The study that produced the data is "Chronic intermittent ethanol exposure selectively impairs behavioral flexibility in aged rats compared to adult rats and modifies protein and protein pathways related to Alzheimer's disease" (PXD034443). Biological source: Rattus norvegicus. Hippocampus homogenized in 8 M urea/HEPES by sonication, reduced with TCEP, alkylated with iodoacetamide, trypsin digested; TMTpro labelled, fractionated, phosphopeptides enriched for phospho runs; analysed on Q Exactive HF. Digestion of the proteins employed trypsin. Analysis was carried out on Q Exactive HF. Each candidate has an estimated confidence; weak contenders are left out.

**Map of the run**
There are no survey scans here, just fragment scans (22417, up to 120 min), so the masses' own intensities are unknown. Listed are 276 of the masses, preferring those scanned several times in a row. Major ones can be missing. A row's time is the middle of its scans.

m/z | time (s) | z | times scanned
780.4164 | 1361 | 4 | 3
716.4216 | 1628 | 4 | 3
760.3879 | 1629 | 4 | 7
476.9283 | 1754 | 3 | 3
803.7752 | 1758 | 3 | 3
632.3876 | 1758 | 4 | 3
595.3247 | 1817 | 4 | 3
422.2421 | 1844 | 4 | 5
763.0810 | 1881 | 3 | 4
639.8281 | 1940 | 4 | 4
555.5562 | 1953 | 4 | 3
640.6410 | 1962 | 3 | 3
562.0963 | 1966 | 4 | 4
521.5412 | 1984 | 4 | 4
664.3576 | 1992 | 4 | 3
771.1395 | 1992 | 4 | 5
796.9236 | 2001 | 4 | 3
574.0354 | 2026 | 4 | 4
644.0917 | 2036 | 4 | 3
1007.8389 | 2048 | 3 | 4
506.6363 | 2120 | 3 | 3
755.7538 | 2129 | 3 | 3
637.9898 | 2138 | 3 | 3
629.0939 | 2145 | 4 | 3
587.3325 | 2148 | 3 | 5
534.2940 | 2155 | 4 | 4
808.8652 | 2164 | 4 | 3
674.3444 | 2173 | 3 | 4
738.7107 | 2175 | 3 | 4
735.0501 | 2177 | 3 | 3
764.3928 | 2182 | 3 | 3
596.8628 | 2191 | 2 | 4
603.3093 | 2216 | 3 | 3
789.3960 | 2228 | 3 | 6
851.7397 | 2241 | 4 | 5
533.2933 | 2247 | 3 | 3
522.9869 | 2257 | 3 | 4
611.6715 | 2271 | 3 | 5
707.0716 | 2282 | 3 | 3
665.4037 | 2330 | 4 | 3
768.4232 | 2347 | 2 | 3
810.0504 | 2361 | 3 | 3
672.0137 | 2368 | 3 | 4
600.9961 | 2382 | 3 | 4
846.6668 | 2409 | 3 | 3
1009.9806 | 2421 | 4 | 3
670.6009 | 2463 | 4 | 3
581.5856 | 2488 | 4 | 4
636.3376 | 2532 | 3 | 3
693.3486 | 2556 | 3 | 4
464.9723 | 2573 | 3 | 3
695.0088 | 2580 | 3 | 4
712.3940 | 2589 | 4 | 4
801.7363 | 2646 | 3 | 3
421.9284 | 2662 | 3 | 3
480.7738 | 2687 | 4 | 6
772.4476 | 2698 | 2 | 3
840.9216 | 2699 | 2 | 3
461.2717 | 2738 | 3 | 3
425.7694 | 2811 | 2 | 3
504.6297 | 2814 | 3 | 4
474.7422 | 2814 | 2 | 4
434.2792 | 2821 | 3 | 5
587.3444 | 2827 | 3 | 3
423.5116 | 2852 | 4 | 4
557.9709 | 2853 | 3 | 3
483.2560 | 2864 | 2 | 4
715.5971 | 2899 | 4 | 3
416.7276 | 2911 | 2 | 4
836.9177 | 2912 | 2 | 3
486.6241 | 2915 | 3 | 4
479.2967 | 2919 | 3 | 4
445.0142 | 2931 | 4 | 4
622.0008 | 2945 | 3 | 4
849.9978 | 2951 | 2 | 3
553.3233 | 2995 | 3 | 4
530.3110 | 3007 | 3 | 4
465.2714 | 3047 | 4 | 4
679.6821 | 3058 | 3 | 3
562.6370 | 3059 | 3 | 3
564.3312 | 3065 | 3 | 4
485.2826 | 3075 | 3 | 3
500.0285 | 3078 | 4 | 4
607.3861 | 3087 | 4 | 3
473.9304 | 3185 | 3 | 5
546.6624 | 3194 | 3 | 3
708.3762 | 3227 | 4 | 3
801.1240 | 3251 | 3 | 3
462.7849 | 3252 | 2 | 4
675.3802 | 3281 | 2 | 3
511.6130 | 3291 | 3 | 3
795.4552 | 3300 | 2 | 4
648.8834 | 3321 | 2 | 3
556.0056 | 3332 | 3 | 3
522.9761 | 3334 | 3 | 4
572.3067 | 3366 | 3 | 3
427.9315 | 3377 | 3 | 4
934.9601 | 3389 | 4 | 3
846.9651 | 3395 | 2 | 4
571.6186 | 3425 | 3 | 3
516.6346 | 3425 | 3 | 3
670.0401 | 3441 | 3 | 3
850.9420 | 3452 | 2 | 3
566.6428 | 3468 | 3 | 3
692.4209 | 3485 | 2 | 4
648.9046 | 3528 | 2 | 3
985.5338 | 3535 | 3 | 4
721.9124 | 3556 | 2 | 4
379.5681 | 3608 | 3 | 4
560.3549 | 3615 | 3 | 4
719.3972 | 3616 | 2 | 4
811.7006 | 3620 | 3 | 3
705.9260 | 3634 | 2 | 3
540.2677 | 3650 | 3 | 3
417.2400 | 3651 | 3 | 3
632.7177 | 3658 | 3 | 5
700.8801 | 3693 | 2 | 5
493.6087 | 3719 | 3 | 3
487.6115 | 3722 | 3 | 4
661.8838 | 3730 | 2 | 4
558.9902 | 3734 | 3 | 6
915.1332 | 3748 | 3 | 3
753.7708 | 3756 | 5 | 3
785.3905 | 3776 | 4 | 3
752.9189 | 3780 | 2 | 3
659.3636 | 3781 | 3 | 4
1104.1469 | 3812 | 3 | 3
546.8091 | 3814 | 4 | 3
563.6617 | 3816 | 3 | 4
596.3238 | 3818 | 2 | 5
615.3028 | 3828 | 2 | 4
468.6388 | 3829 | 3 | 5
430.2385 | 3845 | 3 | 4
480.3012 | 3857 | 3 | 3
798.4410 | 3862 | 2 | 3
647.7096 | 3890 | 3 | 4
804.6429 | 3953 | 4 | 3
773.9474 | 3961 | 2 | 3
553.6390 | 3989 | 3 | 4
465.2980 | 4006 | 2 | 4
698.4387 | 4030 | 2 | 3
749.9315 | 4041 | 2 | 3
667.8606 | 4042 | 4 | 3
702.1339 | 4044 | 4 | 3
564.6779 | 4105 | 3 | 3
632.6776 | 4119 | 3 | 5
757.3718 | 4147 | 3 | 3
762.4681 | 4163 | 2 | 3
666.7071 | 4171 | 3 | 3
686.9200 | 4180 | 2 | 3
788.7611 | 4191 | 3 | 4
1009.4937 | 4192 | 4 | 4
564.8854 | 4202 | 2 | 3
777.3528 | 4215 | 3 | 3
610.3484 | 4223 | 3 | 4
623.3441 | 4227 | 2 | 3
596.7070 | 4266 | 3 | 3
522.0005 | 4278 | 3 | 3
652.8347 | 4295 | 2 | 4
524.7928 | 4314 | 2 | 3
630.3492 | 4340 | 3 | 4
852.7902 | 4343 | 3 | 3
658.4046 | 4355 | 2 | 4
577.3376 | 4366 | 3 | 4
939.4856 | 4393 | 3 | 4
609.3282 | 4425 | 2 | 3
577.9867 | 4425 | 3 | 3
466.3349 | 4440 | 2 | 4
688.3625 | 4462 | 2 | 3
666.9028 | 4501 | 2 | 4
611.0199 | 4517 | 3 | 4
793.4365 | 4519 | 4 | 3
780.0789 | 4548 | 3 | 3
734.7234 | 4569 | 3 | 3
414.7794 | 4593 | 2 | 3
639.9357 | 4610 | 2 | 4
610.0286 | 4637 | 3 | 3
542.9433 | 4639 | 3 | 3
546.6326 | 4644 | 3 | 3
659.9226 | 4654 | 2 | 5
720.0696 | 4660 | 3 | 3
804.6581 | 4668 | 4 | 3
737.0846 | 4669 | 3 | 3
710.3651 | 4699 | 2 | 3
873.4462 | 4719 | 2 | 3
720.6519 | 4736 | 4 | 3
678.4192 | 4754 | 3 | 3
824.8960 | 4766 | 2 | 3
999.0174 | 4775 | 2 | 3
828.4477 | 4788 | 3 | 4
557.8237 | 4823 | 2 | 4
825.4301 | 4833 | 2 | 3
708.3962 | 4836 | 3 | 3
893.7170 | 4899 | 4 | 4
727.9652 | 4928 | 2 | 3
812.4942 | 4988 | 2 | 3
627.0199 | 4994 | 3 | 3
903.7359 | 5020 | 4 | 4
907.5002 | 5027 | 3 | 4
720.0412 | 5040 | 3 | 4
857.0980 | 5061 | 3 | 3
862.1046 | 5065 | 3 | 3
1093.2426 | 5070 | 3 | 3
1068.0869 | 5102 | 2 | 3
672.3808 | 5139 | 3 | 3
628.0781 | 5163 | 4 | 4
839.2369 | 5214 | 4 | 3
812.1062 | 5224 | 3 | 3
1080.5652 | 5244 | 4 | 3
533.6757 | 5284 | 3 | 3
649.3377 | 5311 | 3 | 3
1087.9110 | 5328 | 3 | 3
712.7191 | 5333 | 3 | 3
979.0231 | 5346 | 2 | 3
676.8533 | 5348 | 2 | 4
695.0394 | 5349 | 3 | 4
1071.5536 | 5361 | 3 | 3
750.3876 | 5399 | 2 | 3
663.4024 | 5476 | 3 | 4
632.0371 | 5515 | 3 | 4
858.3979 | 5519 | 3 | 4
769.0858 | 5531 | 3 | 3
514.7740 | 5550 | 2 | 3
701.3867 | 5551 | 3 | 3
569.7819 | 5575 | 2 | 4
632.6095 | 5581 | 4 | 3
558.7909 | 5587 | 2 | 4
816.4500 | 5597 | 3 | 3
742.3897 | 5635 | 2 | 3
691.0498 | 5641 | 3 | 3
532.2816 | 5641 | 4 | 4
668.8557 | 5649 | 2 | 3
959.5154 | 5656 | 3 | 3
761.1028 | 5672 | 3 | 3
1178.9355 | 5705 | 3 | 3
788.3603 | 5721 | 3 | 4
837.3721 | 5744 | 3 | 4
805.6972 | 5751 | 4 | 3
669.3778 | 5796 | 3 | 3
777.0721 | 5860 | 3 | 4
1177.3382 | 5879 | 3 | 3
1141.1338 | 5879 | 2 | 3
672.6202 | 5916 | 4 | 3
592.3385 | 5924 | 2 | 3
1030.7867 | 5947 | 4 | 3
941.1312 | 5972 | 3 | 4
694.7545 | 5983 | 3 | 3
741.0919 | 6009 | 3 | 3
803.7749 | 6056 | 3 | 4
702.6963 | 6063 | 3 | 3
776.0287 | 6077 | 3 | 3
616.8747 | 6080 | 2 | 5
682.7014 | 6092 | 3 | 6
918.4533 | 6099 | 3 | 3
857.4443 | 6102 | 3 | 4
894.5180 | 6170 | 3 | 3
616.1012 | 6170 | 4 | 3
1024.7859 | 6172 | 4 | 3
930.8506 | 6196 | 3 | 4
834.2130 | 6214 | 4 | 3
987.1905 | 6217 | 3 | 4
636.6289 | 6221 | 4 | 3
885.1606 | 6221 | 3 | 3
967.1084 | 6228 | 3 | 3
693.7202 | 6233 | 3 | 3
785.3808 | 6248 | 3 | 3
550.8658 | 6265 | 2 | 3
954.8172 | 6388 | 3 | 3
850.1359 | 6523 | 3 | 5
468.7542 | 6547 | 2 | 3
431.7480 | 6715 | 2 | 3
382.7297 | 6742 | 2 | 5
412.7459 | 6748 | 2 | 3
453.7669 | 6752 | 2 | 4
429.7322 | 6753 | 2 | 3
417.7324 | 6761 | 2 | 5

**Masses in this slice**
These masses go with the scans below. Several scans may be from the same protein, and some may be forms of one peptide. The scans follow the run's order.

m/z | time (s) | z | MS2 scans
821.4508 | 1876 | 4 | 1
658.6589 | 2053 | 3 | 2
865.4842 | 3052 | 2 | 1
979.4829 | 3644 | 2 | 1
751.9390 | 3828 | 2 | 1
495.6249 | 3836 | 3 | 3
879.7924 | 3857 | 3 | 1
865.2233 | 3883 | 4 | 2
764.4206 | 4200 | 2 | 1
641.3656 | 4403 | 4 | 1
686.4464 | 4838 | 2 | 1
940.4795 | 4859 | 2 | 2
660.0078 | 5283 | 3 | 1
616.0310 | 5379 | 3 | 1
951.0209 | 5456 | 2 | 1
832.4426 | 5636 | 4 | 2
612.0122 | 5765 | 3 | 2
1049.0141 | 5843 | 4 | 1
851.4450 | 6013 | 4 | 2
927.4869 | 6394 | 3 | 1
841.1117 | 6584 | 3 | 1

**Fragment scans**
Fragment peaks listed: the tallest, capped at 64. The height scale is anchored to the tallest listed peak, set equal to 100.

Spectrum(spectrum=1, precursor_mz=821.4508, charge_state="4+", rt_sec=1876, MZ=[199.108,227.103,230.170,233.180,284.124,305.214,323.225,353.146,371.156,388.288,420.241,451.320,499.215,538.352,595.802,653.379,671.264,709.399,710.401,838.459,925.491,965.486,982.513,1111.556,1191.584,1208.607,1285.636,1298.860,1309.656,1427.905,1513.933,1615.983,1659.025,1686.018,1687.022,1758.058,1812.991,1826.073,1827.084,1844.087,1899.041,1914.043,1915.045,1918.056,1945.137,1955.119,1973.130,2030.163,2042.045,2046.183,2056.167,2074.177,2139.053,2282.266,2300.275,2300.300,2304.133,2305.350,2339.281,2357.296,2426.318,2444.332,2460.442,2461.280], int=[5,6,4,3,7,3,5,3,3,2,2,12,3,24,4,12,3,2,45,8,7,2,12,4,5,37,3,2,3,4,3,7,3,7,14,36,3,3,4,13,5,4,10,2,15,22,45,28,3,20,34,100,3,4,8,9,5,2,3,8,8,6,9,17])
Peak identities: 284.124 internal PEG; 305.214 whole tag; 371.156 internal PEGS; 451.320 y1+; 499.215 internal PEGSQ; 538.352 y2+; 595.802 y9-H2O++; 653.379 y3+; 710.401 y4+; 838.459 y5+; 925.491 y6+; 965.486 y7-NH3+; 982.513 y7+; 1111.556 y8+; 1191.584 y9-NH3+; 1208.607 y9+; 1298.860 b3+; 1309.656 y10+; 1427.905 b4+; 1615.983 b6+; 1659.025 a7+; 1687.022 b7+; 1758.058 b8+; 1827.084 b9-H2O+
Proposed peptides:
  (tmtpro)-K(tmtpro)K(tmtpro)EESTAASETPEGSQGDSK(tmtpro)	99%
Source protein: Histone lysine acetyltransferase CREBBP (Crebbp, Q6JHU9)

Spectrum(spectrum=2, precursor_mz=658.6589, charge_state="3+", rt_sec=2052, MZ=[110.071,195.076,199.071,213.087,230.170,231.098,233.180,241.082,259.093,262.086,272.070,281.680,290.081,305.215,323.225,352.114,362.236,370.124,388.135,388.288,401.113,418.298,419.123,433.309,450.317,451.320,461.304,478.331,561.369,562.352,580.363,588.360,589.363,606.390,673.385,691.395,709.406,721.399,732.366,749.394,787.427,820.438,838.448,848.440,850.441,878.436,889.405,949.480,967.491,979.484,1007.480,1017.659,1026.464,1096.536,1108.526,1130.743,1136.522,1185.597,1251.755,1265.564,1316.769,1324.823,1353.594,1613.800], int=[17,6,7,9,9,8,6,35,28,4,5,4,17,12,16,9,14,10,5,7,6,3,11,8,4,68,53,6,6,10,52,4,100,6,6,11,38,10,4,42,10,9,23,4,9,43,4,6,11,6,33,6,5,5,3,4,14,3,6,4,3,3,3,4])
Peak identities: 231.098 internal EE-CO; 241.082 internal EE-H2O; 259.093 internal EE; 262.086 internal C(cam)E-CO; 272.070 internal C(cam)E-H2O; 281.680 y2-H2O++; 290.081 internal C(cam)E; 305.215 whole tag; 362.236 b1+; 370.124 internal EEE-H2O; 388.135 internal EEE; 401.113 internal C(cam)EE-H2O; 419.123 internal C(cam)EE; 433.309 a2+; 451.320 y1+; 461.304 b2+; 561.369 a3+; 562.352 y2-H2O+; 580.363 y2+; 589.363 b3+; 691.395 y3-H2O+; 709.406 y3+; 721.399 a4+; 732.366 b4-NH3+; 749.394 b4+; 820.438 y4-H2O+; 838.448 y4+; 850.441 a5+; 878.436 b5+; 949.480 y5-H2O+; 967.491 y5+; 979.484 a6+; 1007.480 b6+; 1096.536 y6+; 1108.526 a7+; 1136.522 b7+; 1265.564 b8+
Proposed peptides:
  (tmtpro)-GVQC(cam)EEEEEEK(tmtpro)	99%
Source protein: Gephyrin (Gphn, Q03555)

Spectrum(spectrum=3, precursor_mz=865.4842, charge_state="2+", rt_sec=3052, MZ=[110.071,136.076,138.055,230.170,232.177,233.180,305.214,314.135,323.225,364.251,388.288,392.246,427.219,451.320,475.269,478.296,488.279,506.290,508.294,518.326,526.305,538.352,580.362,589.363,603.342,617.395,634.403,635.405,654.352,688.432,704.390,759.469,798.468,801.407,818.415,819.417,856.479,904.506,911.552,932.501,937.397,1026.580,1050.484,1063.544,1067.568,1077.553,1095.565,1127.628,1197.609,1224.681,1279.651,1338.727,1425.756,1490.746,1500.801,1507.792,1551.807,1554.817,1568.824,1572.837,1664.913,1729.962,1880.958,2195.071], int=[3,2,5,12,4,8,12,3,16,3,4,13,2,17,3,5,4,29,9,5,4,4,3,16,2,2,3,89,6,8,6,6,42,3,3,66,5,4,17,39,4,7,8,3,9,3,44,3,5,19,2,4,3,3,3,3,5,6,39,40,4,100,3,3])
Peak identities: 136.076 imm(Y); 305.214 whole tag; 314.135 internal PTD; 364.251 a1+; 392.246 b1+; 427.219 internal PTDI; 451.320 y1+; 478.296 a2+; 488.279 b2-H2O+; 506.290 b2+; 538.352 y2+; 603.342 b3+; 617.395 y3-H2O+; 635.405 y3+; 704.390 b4+; 798.468 y4+; 801.407 b5-H2O+; 819.417 b5+; 856.479 precursor-H2O++; 904.506 a6+; 911.552 y5+; 932.501 b6+; 1026.580 y6+; 1067.568 a7+; 1077.553 b7-H2O+; 1095.565 b7+; 1127.628 y7+; 1224.681 y8+; 1279.651 b9+; 1338.727 y9+; 1729.962 precursor+
Proposed peptides:
  (tmtpro)-SNPTDIYPSK(tmtpro)	99%
Source protein: Tuberin (Tsc2, P49816)

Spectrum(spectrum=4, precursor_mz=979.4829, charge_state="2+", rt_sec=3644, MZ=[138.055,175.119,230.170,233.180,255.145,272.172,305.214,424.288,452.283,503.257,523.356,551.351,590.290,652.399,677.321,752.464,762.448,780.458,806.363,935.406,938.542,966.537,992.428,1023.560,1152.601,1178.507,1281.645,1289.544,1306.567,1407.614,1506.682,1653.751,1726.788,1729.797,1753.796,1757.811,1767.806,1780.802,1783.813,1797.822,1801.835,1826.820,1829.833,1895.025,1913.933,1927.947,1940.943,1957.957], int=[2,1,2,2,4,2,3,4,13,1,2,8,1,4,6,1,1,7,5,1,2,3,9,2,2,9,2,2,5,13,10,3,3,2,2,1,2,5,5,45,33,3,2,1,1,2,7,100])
Peak identities: 175.119 y1+; 255.145 y2-NH3+; 272.172 y2+; 305.214 whole tag; 424.288 a1+; 452.283 b1+; 503.257 y5+; 523.356 a2+; 551.351 b2+; 590.290 y6+; 652.399 b3+; 677.321 y7+; 752.464 a4+; 762.448 b4-H2O+; 780.458 b4+; 806.363 y8+; 935.406 y9+; 938.542 a5+; 966.537 b5+; 992.428 y10+; 1023.560 b6+; 1152.601 b7+; 1178.507 y11+; 1281.645 b8+; 1289.544 y12-NH3+; 1306.567 y12+; 1407.614 y13+; 1506.682 y14+; 1957.957 precursor+
Proposed peptides:
  (tmtpro)-FVTQWGEESSGSSPR	99%
Source protein: Peptidylglycine alpha-amidating monooxygenase (Pam, P14925)

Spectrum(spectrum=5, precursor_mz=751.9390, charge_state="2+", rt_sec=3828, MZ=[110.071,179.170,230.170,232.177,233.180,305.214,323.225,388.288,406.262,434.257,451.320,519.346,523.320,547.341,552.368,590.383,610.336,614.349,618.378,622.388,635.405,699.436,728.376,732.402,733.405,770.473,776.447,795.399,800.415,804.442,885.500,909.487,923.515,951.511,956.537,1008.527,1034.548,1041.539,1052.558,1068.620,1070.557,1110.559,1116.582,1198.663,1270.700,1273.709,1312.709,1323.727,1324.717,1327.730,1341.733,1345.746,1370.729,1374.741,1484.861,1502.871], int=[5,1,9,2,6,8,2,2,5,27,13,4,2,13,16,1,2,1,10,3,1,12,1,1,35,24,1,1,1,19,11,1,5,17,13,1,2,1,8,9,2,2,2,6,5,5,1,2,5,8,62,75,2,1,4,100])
Peak identities: 305.214 whole tag; 406.262 a1+; 434.257 b1+; 451.320 y1+; 519.346 a2+; 547.341 b2+; 552.368 y2+; 590.383 a3+; 618.378 b3+; 699.436 y3+; 733.405 b4+; 770.473 y4+; 776.447 a5+; 804.442 b5+; 885.500 y5+; 923.515 a6+; 951.511 b6+; 956.537 y6+; 1034.548 b7-H2O+; 1052.558 b7+; 1502.871 precursor+
Proposed peptides:
  (tmtpro)-EIADAFTK(tmtpro)	99%
Source protein: 4-trimethylaminobutyraldehyde dehydrogenase (Aldh9a1, Q9JLJ3)

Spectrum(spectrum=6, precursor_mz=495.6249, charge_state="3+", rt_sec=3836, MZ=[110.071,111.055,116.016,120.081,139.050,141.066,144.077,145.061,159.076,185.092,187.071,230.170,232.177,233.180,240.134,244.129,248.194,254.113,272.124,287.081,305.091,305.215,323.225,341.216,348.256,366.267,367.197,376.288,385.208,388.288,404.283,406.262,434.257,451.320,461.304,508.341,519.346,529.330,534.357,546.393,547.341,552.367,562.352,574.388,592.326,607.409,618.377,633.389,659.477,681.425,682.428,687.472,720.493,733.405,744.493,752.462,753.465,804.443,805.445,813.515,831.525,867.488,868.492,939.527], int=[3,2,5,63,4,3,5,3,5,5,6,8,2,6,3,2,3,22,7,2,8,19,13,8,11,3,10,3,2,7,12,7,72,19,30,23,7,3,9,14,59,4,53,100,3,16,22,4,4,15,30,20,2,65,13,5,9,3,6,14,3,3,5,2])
Compared with scan 5, the neutral mass is about 18.01 Da lighter. The peaks in common include that scan's b1+, b2+, b3+, b4+, b5+ and y1+. Moved by the same mass: that scan's y2+ to 534.357, y3+ to 681.425, y4+ to 752.462, y5+ to 867.488.
Peak identities: 120.081 imm(F); 305.215 whole tag; 341.216 y3++; 406.262 a1+; 434.257 b1+; 451.320 y1+; 519.346 a2+; 529.330 b2-H2O+; 534.357 y2+; 547.341 b2+; 618.377 b3+; 681.425 y3+; 733.405 b4+; 752.462 y4+; 804.443 b5+; 867.488 y5+
Proposed peptides:
  (tmtpro)-EIADAFT(-h2o)K(tmtpro)	70%
Source protein: 4-trimethylaminobutyraldehyde dehydrogenase (Aldh9a1, Q9JLJ3), if the peptide is right

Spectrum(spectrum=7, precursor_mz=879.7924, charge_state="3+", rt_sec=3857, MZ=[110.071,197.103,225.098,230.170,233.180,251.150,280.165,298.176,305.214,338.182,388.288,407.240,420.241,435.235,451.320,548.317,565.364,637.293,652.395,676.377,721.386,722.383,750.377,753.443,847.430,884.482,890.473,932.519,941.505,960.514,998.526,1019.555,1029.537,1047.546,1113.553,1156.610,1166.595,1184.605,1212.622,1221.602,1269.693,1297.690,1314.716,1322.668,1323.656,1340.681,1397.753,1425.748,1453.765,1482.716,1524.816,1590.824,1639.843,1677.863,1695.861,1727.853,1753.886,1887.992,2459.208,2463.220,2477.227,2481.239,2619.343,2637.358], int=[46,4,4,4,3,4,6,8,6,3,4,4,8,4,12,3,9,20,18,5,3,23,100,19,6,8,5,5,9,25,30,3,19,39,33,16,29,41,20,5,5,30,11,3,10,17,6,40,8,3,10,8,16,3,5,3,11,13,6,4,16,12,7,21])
Peak identities: 110.071 imm(H); 197.103 internal SH-CO; 225.098 internal SH; 251.150 internal HL; 280.165 internal PLS-H2O; 298.176 internal PLS; 305.214 whole tag; 338.182 internal LSH; 420.241 b1+; 435.235 internal PLSH; 451.320 y1+; 548.317 internal PLSHL; 565.364 y2+; 637.293 b3+; 652.395 y3+; 676.377 internal PLSHLQ; 722.383 a4+; 750.377 b4+; 753.443 y4+; 847.430 b5+; 884.482 y5+; 932.519 a6+; 941.505 y6+; 960.514 b6+; 998.526 y7+; 1019.555 a7+; 1047.546 b7+; 1113.553 y8+; 1156.610 a8+; 1166.595 b8-H2O+; 1184.605 b8+; 1212.622 y9+; 1269.693 a9+; 1297.690 b9+; 1322.668 y10-H2O+; 1323.656 y10-NH3+; 1340.681 y10+; 1397.753 a10+; 1425.748 b10+; 1453.765 y11+; 1524.816 b11+; 1590.824 y12+; 1639.843 b12+; 1677.863 y13+; 1753.886 b14+; 1887.992 y15+; 2637.358 precursor+
Proposed peptides:
  (tmtpro)-DC(cam)GIPLSHLQVDGGMTSNK(tmtpro)	98%
Source protein: Glycerol kinase (Gk, Q63060)

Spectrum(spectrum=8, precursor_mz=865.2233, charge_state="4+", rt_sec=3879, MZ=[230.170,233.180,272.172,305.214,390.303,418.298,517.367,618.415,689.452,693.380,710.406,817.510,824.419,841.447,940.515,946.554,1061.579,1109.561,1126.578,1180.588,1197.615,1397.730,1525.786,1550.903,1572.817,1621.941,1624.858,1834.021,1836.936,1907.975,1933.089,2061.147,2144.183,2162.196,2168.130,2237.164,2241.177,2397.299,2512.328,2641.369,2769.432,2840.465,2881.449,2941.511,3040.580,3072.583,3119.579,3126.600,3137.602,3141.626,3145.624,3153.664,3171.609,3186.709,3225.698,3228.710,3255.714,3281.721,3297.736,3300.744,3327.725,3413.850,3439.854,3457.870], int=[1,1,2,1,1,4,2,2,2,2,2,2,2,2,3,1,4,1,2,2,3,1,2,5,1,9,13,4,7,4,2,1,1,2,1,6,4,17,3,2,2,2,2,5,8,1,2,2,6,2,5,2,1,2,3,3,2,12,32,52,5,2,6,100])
Peak identities: 272.172 y2+; 305.214 whole tag; 390.303 a1+; 418.298 b1+; 517.367 b2+; 618.415 b3+; 689.452 b4+; 693.380 y6-NH3+; 710.406 y6+; 817.510 b5+; 824.419 y7-NH3+; 841.447 y7+; 940.515 y8+; 946.554 b6+; 1061.579 b7+; 1109.561 y10-NH3+; 1126.578 y10+; 1180.588 y11-NH3+; 1197.615 y11+; 1397.730 y13+; 1525.786 y14+; 1550.903 b9+; 1621.941 b10+; 1624.858 y15+; 1834.021 b12+; 1836.936 y17+; 1907.975 y18+; 1933.089 b13+; 2061.147 b14+; 2144.183 b15-H2O+; 2162.196 b15+; 2397.299 y20+; 2512.328 y21+; 2641.369 y22+; 2769.432 y23+; 2840.465 y24+; 2941.511 y25+; 3040.580 y26+; 3186.709 b25+; 3457.870 precursor+
Proposed peptides:
  (tmtpro)-IVTAQEN(deam)GK(tmtpro)APDVQTVAGEVMGPQRPR	99%
Source protein: WD repeat-containing protein 44 (Wdr44, Q9R037)

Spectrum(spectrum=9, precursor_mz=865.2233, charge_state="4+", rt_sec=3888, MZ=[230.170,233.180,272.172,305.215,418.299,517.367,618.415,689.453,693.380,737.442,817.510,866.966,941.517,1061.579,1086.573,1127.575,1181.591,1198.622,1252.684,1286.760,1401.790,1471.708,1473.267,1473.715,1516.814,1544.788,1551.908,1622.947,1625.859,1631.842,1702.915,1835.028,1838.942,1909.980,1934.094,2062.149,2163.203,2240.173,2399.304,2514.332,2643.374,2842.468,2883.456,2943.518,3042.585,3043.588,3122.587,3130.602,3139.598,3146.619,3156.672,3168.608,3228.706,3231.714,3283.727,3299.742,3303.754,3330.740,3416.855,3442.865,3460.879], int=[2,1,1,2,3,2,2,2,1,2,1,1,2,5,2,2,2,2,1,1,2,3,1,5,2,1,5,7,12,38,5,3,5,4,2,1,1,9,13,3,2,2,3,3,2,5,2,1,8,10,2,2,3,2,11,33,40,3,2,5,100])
The same precursor as scan 8 and at about the same time. The peaks in common include that scan's b1+, b2+, b3+, b4+, b5+, b7+ and y2+.
Peak identities: 272.172 y2+; 305.215 whole tag; 418.299 b1+; 517.367 b2+; 618.415 b3+; 689.453 b4+; 693.380 y6-NH3+; 817.510 b5+; 1061.579 b7+
Proposed peptides:
  (tmtpro)-IVTAQEN(deam)GK(tmtpro)APDVQTVAGEVMGPQRPR	85%
Source protein: WD repeat-containing protein 44 (Wdr44, Q9R037)

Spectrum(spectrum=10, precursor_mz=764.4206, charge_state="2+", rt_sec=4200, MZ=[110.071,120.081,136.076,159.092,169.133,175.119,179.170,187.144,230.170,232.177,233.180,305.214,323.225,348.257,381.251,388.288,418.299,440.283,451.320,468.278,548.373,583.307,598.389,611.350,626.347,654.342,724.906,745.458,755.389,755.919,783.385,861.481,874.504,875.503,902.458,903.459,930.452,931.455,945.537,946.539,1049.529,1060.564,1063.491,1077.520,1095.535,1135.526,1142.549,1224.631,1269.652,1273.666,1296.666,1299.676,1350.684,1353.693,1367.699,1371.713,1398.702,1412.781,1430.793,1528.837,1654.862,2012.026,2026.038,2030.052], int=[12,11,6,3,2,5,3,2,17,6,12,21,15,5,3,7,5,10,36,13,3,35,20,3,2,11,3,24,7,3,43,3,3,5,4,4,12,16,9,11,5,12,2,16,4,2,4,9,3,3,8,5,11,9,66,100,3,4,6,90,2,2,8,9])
Peak identities: 120.081 imm(F); 136.076 imm(Y); 305.214 whole tag; 440.283 a1+; 451.320 y1+; 468.278 b1+; 583.307 b2+; 598.389 y2+; 626.347 a3+; 654.342 b3+; 745.458 y3+; 755.389 a4+; 783.385 b4+; 874.504 y4+; 902.458 a5+; 903.459 a5+ isotope; 930.452 b5+; 945.537 y5+; 1049.529 a6+; 1060.564 y6+; 1077.520 b6+
Proposed peptides:
  (tmtpro)-YDAEFFK(tmtpro)	99%
Source protein: NBAS subunit of NRZ tethering complex (Nbas, F1M0U5)

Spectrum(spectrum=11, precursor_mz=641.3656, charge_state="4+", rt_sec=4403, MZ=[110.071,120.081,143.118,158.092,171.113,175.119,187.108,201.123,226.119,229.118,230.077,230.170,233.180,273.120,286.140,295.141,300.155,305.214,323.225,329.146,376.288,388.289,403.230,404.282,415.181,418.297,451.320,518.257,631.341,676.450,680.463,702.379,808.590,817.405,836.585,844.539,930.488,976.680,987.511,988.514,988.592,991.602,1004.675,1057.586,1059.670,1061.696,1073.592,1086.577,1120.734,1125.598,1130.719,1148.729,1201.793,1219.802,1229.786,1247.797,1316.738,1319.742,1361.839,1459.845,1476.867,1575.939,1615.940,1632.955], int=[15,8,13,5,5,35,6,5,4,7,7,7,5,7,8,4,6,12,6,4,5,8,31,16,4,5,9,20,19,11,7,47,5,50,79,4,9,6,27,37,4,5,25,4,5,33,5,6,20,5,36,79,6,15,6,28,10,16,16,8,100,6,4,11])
Peak identities: 143.118 internal GL-CO; 158.092 y1-NH3+; 171.113 internal GL; 175.119 y1+; 187.108 internal SV; 201.123 internal LD-CO; 226.119 internal PAG; 229.118 internal LD; 230.077 internal ND; 273.120 y2-NH3+; 286.140 internal GLD; 300.155 internal LDA; 305.214 whole tag; 329.146 internal VND; 376.288 a1+; 403.230 y3+; 404.282 b1+; 415.181 internal DALD; 518.257 y4+; 631.341 y5+; 702.379 y6+; 808.590 a2+; 817.405 y7+; 836.585 b2+; 930.488 y8+; 976.680 a4+; 987.511 y9+; 1004.675 b4+; 1061.696 b5+; 1086.577 y10+; 1120.734 a6+; 1130.719 b6-H2O+; 1148.729 b6+; 1219.802 a7+; 1229.786 b7-H2O+; 1247.797 b7+; 1361.839 b8+; 1459.845 b9-NH3+; 1476.867 b9+; 1575.939 b10+; 1615.940 b11-NH3+; 1632.955 b11+
Proposed peptides:
  (tmtpro)-VK(tmtpro)PAGSVNDVGLDALDLDR	99%
Source protein: Ena/VASP-like protein (Evl, O08719)

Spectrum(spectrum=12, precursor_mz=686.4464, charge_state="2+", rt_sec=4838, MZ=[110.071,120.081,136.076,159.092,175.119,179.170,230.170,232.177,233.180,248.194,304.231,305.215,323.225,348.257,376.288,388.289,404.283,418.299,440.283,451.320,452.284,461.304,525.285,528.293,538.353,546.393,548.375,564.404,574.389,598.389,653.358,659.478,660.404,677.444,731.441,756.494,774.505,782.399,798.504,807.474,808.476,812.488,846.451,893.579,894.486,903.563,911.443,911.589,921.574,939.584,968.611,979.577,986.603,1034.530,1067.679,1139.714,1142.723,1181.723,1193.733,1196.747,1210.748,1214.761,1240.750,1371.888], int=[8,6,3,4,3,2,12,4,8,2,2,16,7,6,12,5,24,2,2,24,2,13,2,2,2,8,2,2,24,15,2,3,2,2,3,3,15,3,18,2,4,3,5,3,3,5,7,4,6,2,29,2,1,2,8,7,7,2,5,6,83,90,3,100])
Peak identities: 120.081 imm(F); 305.215 whole tag; 376.288 a1+; 404.283 b1+; 451.320 y1+; 461.304 b2+; 546.393 a3+; 574.389 b3+; 598.389 y2+; 677.444 precursor-H2O++; 756.494 b5-H2O+; 774.505 b5+; 798.504 y4+; 893.579 y5-H2O+; 903.563 b6-H2O+; 911.589 y5+; 921.574 b6+; 968.611 y6+; 1371.888 precursor+
Proposed peptides:
  (tmtpro)-VGLLSFK(tmtpro)	99%
Source protein: WD repeat-containing protein 44 (Wdr44, Q9R037)

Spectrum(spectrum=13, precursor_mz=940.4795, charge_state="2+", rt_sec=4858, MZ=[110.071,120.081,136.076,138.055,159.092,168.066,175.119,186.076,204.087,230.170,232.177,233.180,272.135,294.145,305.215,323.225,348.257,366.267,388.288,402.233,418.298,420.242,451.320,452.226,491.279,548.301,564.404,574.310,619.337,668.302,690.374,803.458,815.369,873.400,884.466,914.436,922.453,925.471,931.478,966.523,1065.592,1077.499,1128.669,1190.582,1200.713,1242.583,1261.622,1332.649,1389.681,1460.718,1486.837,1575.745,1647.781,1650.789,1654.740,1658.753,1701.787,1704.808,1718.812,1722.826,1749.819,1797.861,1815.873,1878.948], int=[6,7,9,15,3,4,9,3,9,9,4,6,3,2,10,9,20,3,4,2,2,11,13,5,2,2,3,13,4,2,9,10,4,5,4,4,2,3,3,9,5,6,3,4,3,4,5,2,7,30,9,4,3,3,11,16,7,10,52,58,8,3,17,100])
Peak identities: 120.081 imm(F); 136.076 imm(Y); 175.119 y1+; 272.135 y2-NH3+; 305.215 whole tag; 420.242 b1+; 452.226 y3+; 491.279 b2+; 548.301 b3+; 619.337 b4+; 668.302 y5+; 690.374 b5+; 803.458 b6+; 815.369 y6+; 914.436 y7+; 931.478 precursor-H2O++; 966.523 b7+; 1065.592 b8+; 1077.499 y8+; 1190.582 y9+; 1261.622 y10+; 1332.649 y11+; 1389.681 y12+; 1460.718 y13+
Proposed peptides:
  (tmtpro)-DAGAALYVFSEYNR	99%
Source protein: Zinc phosphodiesterase ELAC protein 2 (Elac2, A0A8I6AHK2)

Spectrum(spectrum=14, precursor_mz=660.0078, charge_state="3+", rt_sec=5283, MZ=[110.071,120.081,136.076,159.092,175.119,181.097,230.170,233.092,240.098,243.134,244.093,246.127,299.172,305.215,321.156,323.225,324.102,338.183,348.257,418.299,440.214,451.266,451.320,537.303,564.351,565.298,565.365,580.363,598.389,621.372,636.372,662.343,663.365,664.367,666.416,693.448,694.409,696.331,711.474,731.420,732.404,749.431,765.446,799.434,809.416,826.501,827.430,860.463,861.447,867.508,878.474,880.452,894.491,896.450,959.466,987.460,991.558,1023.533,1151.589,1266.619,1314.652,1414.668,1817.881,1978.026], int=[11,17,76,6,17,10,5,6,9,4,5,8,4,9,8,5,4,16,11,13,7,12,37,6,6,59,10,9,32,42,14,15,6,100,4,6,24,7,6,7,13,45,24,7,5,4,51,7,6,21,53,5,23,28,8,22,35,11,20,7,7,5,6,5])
Peak identities: 136.076 imm(Y); 175.119 y1+; 243.134 internal LE; 299.172 internal QGL; 305.215 whole tag; 321.156 y2-NH3+; 324.102 internal YC(cam); 338.183 y2+; 451.266 y3+; 537.303 a2+; 564.351 y4+; 565.298 b2+; 621.372 y5+; 636.372 a3+; 664.367 b3+; 732.404 y6-NH3+; 749.431 y6+; 799.434 a4+; 809.416 b4-H2O+; 827.430 b4+; 860.463 y7-H2O+; 861.447 y7-NH3+; 878.474 y7+; 959.466 a5+; 987.460 b5+; 991.558 y8+; 1151.589 y9+; 1314.652 y10+; 1414.668 b9+
Proposed peptides:
  (tmtpro)-EMVYC(cam)LEQGLIYR	99%
Source protein: Tuberin (Tsc2, P49816)

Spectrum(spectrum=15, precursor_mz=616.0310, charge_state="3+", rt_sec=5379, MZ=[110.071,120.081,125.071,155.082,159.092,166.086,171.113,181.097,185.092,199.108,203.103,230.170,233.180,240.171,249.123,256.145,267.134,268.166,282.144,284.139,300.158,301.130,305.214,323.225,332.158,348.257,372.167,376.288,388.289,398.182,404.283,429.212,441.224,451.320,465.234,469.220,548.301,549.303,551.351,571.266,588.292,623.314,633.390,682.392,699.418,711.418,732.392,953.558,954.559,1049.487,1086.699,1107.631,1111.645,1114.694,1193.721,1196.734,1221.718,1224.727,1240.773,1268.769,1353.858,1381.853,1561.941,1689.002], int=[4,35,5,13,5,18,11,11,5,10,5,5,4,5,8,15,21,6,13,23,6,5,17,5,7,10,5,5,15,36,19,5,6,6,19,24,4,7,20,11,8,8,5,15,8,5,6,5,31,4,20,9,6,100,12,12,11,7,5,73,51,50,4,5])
Peak identities: 120.081 imm(F); 155.082 internal PG; 166.086 y1+; 171.113 internal GL; 181.097 internal PT-H2O; 185.092 internal TT-H2O; 199.108 internal PT; 203.103 internal TT; 249.123 y2-H2O+; 267.134 y2+; 268.166 internal PGL; 282.144 internal PTT-H2O; 300.158 internal PTT; 305.214 whole tag; 376.288 a1+; 404.283 b1+; 465.234 y4+; 551.351 b2+; 682.392 b3+; 711.418 internal FMK(tmtpro); 732.392 y7+; 1086.699 a4+; 1114.694 b4+; 1240.773 a6+; 1268.769 b6+; 1353.858 a7+; 1381.853 b7+; 1561.941 b9-H2O+
Proposed peptides:
  (tmtpro)-VFMK(tmtpro)PGLPTTF	99%
Source protein: Gephyrin (Gphn, Q03555)

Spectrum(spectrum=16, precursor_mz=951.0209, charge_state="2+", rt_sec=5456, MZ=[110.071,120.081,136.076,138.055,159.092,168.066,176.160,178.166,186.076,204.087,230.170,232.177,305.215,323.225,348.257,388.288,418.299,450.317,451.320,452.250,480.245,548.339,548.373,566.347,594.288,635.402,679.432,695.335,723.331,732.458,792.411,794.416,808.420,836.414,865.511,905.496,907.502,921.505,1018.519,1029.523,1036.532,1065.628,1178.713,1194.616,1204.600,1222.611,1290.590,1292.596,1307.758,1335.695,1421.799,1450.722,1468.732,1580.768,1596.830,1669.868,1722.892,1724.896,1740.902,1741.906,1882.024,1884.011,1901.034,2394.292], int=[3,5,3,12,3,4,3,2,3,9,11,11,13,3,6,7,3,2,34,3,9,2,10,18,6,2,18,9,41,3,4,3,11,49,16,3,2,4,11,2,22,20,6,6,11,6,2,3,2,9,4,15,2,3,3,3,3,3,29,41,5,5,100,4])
Peak identities: 159.092 imm(W); 305.215 whole tag; 451.320 y1+; 548.339 y2-H2O+; 566.347 y2+; 679.432 y3+; 865.511 y4+; 921.505 b6+; 1018.519 b7-H2O+; 1036.532 b7+; 1194.616 a8+; 1204.600 b8-H2O+; 1222.611 b8+; 1335.695 b9+; 1450.722 b10+; 1901.034 precursor+
Proposed peptides:
  (tmtpro)-MADVTVDWIDK(tmtpro)	99%
Source protein: isopentenyl-diphosphate Delta-isomerase (LOC102550988, A0ABK0LJQ1)

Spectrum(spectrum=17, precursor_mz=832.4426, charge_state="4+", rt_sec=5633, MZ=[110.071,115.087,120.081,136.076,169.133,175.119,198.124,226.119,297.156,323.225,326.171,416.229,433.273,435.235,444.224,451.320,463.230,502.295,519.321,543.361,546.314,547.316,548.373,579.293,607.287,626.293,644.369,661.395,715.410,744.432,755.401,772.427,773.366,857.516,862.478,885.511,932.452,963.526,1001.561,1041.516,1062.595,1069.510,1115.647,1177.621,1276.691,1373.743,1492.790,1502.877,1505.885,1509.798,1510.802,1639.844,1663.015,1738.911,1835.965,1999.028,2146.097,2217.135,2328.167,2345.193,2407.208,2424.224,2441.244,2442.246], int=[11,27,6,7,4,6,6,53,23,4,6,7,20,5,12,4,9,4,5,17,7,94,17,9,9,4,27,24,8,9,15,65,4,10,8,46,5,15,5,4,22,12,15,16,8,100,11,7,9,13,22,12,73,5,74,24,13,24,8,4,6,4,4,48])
Peak identities: 110.071 imm(H); 120.081 imm(F); 136.076 imm(Y); 175.119 y1+; 198.124 internal PQ-CO; 226.119 internal PQ; 297.156 internal PQA; 326.171 internal PVE; 433.273 b1+; 444.224 internal PQAF; 463.230 internal PVEH; 519.321 a2+; 543.361 y5+; 547.316 b2+; 607.287 internal PQAFY; 644.369 b3+; 715.410 y7+; 744.432 a4+; 755.401 b4-NH3+; 772.427 b4+; 857.516 a5+; 862.478 y8+; 885.511 b5+; 963.526 y9+; 1062.595 y10+; 1177.621 y11+; 1276.691 y12+; 1373.743 y13+; 1492.790 y14-H2O+; 1510.802 y14+; 1639.844 y15+; 1738.911 y16+; 1835.965 y17+; 1999.028 y18+; 2146.097 y19+; 2217.135 y20+; 2328.167 y21-NH3+; 2345.193 y21+; 2424.224 y22-H2O+; 2442.246 y22+
Proposed peptides:
  (tmtpro)-QNPQLPQAFYPVEHPVDVTFGDILAAR	99%
Source protein: Peptidylglycine alpha-amidating monooxygenase (Pam, P14925)

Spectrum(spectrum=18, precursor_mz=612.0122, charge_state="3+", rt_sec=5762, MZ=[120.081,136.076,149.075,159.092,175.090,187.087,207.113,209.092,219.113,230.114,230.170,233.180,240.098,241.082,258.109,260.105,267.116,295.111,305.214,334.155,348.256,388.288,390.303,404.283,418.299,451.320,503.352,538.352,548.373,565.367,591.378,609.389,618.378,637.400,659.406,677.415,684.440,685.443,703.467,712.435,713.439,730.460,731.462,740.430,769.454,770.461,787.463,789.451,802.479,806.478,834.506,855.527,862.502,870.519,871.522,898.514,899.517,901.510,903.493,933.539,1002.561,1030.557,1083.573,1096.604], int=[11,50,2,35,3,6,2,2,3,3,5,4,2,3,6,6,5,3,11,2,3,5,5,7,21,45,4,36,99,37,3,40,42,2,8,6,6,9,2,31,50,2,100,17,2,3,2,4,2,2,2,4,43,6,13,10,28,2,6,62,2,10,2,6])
Peak identities: 120.081 imm(F); 159.092 imm(W); 305.214 whole tag; 390.303 a1+; 418.299 b1+; 451.320 y1+; 548.373 y2+; 565.367 b2+; 659.406 y3-H2O+; 677.415 y3+; 684.440 a3+; 712.435 b3+; 787.463 y4-H2O+; 870.519 a4+; 898.514 b4+
Proposed peptides:
  (tmtpro)-LFFWMQEPK(tmtpro)	99%
Source protein: Proteasomal ubiquitin receptor ADRM1 (Adrm1, Q9JMB5)

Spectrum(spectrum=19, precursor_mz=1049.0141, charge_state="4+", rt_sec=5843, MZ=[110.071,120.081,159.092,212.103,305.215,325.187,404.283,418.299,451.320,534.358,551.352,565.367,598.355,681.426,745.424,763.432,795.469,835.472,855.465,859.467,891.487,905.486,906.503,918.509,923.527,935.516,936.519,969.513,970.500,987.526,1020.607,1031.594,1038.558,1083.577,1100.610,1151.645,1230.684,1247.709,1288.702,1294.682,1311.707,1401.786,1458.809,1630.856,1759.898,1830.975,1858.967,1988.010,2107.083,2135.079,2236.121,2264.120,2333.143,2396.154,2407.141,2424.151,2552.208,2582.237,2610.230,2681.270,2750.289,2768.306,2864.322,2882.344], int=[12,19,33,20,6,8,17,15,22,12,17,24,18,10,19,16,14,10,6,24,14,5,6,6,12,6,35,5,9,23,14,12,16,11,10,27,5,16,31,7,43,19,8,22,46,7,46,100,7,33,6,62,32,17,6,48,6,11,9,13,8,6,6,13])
Peak identities: 110.071 imm(H); 120.081 imm(F); 159.092 imm(W); 212.103 internal NP; 305.215 whole tag; 325.187 internal PNI; 404.283 b1+; 451.320 y1+; 534.358 y2-CH4SO+; 551.352 b2+; 598.355 y2+; 681.426 y3-CH4SO+; 745.424 y3+; 763.432 b4+; 795.469 y4-CH4SO+; 859.467 y4+; 891.487 b5+; 923.527 y5-CH4SO+; 970.500 y5-NH3+; 987.526 y5+; 1038.558 b6+; 1083.577 y6-NH3+; 1100.610 y6+; 1151.645 b7+; 1247.709 y8-CH4SO+; 1288.702 b8+; 1294.682 y8-NH3+; 1311.707 y8+; 1401.786 b9+; 1458.809 b10+; 1630.856 b12+; 1759.898 b13+; 1830.975 a14+; 1858.967 b14+; 1988.010 b15+; 2107.083 a16+; 2135.079 b16+; 2236.121 a17+; 2264.120 b17+; 2396.154 a18+; 2407.141 b18-NH3+; 2424.151 b18+; 2582.237 a19+; 2610.230 b19+; 2681.270 b20+; 2750.289 b21-H2O+; 2768.306 b21+; 2864.322 b22-H2O+; 2882.344 b22+
Proposed peptides:
  (tmtpro)-VFPDQFIHLGGDEVEFEC(cam)WASNPNIQNFM(ox)K(tmtpro)	99%
Source protein: Beta-hexosaminidase subunit beta (Hexb, Q6AXR4)

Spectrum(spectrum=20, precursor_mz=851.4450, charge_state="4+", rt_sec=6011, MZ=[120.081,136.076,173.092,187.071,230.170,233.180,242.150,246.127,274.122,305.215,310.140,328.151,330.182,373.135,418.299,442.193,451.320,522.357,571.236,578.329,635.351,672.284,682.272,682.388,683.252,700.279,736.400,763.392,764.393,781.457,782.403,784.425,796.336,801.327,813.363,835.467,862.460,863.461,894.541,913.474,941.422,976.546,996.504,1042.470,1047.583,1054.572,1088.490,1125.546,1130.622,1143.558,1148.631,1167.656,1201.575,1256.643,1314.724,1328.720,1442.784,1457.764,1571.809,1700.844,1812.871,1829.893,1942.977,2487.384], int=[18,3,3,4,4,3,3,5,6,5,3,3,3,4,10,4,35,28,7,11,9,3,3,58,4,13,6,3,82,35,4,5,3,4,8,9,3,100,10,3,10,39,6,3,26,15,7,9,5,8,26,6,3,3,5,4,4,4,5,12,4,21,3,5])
Peak identities: 120.081 imm(F); 173.092 internal AT; 187.071 internal GE; 242.150 internal IQ; 246.127 internal LC(cam)-CO; 274.122 internal LC(cam); 305.215 whole tag; 310.140 internal PTE-H2O; 328.151 internal PTE; 373.135 internal ENE; 418.299 b1+; 442.193 internal PTEN; 451.320 y1+; 522.357 y2+; 571.236 internal PTENE; 578.329 b2+; 635.351 b3+; 682.388 y3+; 700.279 internal PTENEE; 736.400 a4+; 764.393 b4+; 781.457 y4+; 835.467 a5+; 863.461 b5+; 894.541 y5+; 976.546 b6+; 1047.583 b7+; 1054.572 y6+; 1130.622 b8-H2O+; 1148.631 b8+; 1167.656 y7+; 1314.724 y8+; 1328.720 b10-H2O+; 1442.784 y9+; 1457.764 b11-H2O+; 1571.809 b12-H2O+; 1700.844 b13-H2O+; 1829.893 b14-H2O+; 1942.977 b15-H2O+
Proposed peptides:
  (tmtpro)-LC(cam)GEVLATPTENEEIQFLC(cam)IVC(cam)AK(tmtpro)	99%
Source protein: FHF complex subunit HOOK interacting protein 2A (Fhip2a, D4A3I5)

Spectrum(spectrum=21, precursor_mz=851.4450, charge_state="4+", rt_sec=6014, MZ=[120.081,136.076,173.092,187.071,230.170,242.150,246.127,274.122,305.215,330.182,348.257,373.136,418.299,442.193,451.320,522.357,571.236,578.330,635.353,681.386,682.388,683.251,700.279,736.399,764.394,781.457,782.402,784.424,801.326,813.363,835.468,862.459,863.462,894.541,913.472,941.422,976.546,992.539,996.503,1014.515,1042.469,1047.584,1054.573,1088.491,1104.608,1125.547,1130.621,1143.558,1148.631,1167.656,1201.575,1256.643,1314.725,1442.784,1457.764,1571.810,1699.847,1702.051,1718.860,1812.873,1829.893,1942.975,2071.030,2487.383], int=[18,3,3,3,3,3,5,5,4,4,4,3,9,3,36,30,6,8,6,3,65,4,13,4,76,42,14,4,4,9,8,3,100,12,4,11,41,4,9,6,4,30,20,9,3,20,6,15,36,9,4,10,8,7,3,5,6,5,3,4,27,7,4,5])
Same precursor as scan 20 and at about the same time. Recurring here: that scan's y2+, y3+, y4+, y5+, y6+, y7+, y8+ and y9+.
Peak identities: 120.081 imm(F); 173.092 internal AT; 187.071 internal GE; 242.150 internal IQ; 246.127 internal LC(cam)-CO; 274.122 internal LC(cam); 305.215 whole tag; 373.136 internal ENE; 418.299 b1+; 442.193 internal PTEN; 451.320 y1+; 522.357 y2+; 571.236 internal PTENE; 578.330 b2+; 635.353 b3+; 682.388 y3+; 700.279 internal PTENEE; 736.399 a4+; 764.394 b4+; 781.457 y4+; 835.468 a5+; 863.462 b5+; 894.541 y5+; 976.546 b6+; 1047.584 b7+; 1054.573 y6+; 1130.621 b8-H2O+; 1148.631 b8+; 1167.656 y7+; 1314.725 y8+; 1442.784 y9+; 1457.764 b11-H2O+; 1571.810 b12-H2O+; 1718.860 b13+; 1829.893 b14-H2O+; 1942.975 b15-H2O+; 2071.030 b16-H2O+
Proposed peptides:
  (tmtpro)-LC(cam)GEVLATPTENEEIQFLC(cam)IVC(cam)AK(tmtpro)	99%
Source protein: FHF complex subunit HOOK interacting protein 2A (Fhip2a, D4A3I5)

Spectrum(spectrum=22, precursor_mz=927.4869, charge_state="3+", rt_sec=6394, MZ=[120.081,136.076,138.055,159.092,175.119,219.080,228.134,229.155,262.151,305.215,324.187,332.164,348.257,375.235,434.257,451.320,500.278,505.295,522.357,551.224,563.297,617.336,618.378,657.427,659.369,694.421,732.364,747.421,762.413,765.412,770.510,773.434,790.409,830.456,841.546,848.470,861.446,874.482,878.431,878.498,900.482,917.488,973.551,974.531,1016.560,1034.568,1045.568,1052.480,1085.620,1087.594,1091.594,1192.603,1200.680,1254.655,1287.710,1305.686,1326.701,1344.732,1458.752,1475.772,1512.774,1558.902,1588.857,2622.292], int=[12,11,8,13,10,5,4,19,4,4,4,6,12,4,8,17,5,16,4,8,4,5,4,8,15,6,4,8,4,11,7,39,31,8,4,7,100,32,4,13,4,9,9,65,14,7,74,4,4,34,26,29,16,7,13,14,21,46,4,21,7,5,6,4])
Peak identities: 175.119 y1+; 219.080 internal AM(ox); 228.134 internal LN; 262.151 y2+; 305.215 whole tag; 332.164 internal LAM(ox); 375.235 y3+; 434.257 b1+; 505.295 b2+; 563.297 y5+; 659.369 b4+; 762.413 a5+; 773.434 y7+; 790.409 b5+; 861.446 b6+; 874.482 y8+; 973.551 y9+; 974.531 b7+; 1045.568 b8+; 1087.594 y10+; 1192.603 b9+; 1200.680 y11+; 1287.710 y12+; 1305.686 b10+; 1344.732 y13+; 1458.752 y14-NH3+; 1475.772 y14+; 1588.857 y15+
Proposed peptides:
  (tmtpro)-EAPGMALAM(ox)LMGSLNVTPLGMLSR	99%
Source protein: Gephyrin (Gphn, Q03555)

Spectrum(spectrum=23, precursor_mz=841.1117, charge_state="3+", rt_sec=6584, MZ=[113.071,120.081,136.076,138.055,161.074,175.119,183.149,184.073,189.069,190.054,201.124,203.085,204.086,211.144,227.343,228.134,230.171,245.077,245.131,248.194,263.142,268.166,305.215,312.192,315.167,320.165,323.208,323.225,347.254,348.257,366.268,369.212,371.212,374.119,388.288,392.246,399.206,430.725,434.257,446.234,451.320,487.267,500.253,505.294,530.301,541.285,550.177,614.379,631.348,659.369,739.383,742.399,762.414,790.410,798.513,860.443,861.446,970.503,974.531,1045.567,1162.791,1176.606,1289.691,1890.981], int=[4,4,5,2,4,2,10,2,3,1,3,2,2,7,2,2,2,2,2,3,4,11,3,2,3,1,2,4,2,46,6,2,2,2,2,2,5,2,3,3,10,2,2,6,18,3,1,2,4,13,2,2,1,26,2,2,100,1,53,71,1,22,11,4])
Against scan 22, the neutral mass is about 259.13 Da lighter. Shared peaks include scan 22's b1+, b2+, b4+, b5+, b6+, b7+ and b8+.
Peak identities: 161.074 internal GM-CO; 183.149 internal PL-CO; 189.069 internal GM; 201.124 internal SL; 203.085 internal MA; 211.144 internal PL; 228.134 internal LN; 245.131 y2-H2O+; 263.142 y2+; 268.166 internal PLG; 305.215 whole tag; 312.192 internal TPL; 315.167 internal SLN; 320.165 y3+; 369.212 internal TPLG; 399.206 internal PLGM; 434.257 b1+; 505.294 b2+; 530.301 y5+; 631.348 y6+; 659.369 b4+; 762.414 a5+; 790.410 b5+; 861.446 b6+; 974.531 b7+; 1045.567 b8+; 1176.606 b9+; 1289.691 b10+; 1890.981 b16+
Proposed peptides:
  (tmtpro)-EAPGMALAMLMGSLNVTPLGML	99%
Source protein: Gephyrin (Gphn, Q03555)

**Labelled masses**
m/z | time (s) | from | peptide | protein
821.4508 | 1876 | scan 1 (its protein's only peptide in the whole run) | (tmtpro)-K(tmtpro)K(tmtpro)EESTAASETPEGSQGDSK(tmtpro) | Crebbp (rests on one peptide)
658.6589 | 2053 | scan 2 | (tmtpro)-GVQC(cam)EEEEEEK(tmtpro) | Gphn
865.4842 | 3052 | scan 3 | (tmtpro)-SNPTDIYPSK(tmtpro) | Tsc2
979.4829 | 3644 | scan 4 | (tmtpro)-FVTQWGEESSGSSPR | Pam
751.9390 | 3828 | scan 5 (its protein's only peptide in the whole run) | (tmtpro)-EIADAFTK(tmtpro) | Aldh9a1 (rests on one peptide)
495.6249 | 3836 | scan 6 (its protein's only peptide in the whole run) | (tmtpro)-EIADAFT(-h2o)K(tmtpro) (uncertain) | Aldh9a1, if the peptide is right (rests on one peptide)
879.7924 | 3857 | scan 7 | (tmtpro)-DC(cam)GIPLSHLQVDGGMTSNK(tmtpro) | Gk
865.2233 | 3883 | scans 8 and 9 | (tmtpro)-IVTAQEN(deam)GK(tmtpro)APDVQTVAGEVMGPQRPR | Wdr44
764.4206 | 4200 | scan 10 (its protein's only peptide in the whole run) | (tmtpro)-YDAEFFK(tmtpro) | Nbas (rests on one peptide)
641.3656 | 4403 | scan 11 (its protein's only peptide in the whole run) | (tmtpro)-VK(tmtpro)PAGSVNDVGLDALDLDR | Evl (rests on one peptide)
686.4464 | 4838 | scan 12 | (tmtpro)-VGLLSFK(tmtpro) | Wdr44
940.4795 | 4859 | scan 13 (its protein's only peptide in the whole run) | (tmtpro)-DAGAALYVFSEYNR | Elac2 (rests on one peptide)
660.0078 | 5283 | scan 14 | (tmtpro)-EMVYC(cam)LEQGLIYR | Tsc2
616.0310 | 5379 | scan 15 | (tmtpro)-VFMK(tmtpro)PGLPTTF | Gphn
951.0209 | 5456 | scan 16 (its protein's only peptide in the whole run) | (tmtpro)-MADVTVDWIDK(tmtpro) | isopentenyl-diphosphate Delta-isomerase (A0ABK0LJQ1) (rests on one peptide)
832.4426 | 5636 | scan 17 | (tmtpro)-QNPQLPQAFYPVEHPVDVTFGDILAAR | Pam
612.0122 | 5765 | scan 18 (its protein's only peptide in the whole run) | (tmtpro)-LFFWMQEPK(tmtpro) | Adrm1 (rests on one peptide)
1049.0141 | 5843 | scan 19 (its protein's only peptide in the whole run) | (tmtpro)-VFPDQFIHLGGDEVEFEC(cam)WASNPNIQNFM(ox)K(tmtpro) | Hexb (rests on one peptide)
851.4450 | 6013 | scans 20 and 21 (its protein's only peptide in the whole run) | (tmtpro)-LC(cam)GEVLATPTENEEIQFLC(cam)IVC(cam)AK(tmtpro) | Fhip2a (rests on one peptide)
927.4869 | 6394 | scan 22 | (tmtpro)-EAPGMALAM(ox)LMGSLNVTPLGMLSR | Gphn
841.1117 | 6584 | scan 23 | (tmtpro)-EAPGMALAMLMGSLNVTPLGML | Gphn

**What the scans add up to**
- Scans 2, 15, 22 and 23: 4 peptides of Gephyrin (Gphn, Q03555). These scans cover residues 120-143, 222-232 and 631-641 of its 768 residues.
- Scans 3 and 14: 2 peptides of Tuberin (Tsc2, P49816). These scans cover residues 787-799 and 1732-1741 of its 1809 residues.
- Scans 4 and 17: 2 peptides of Peptidylglycine alpha-amidating monooxygenase (Pam, P14925). These scans cover residues 266-292 and 668-682 of its 976 residues.
- Scans 8, 9 and 12: 2 peptides of WD repeat-containing protein 44 (Wdr44, Q9R037). These scans cover residues 21-27 and 307-333 of its 908 residues.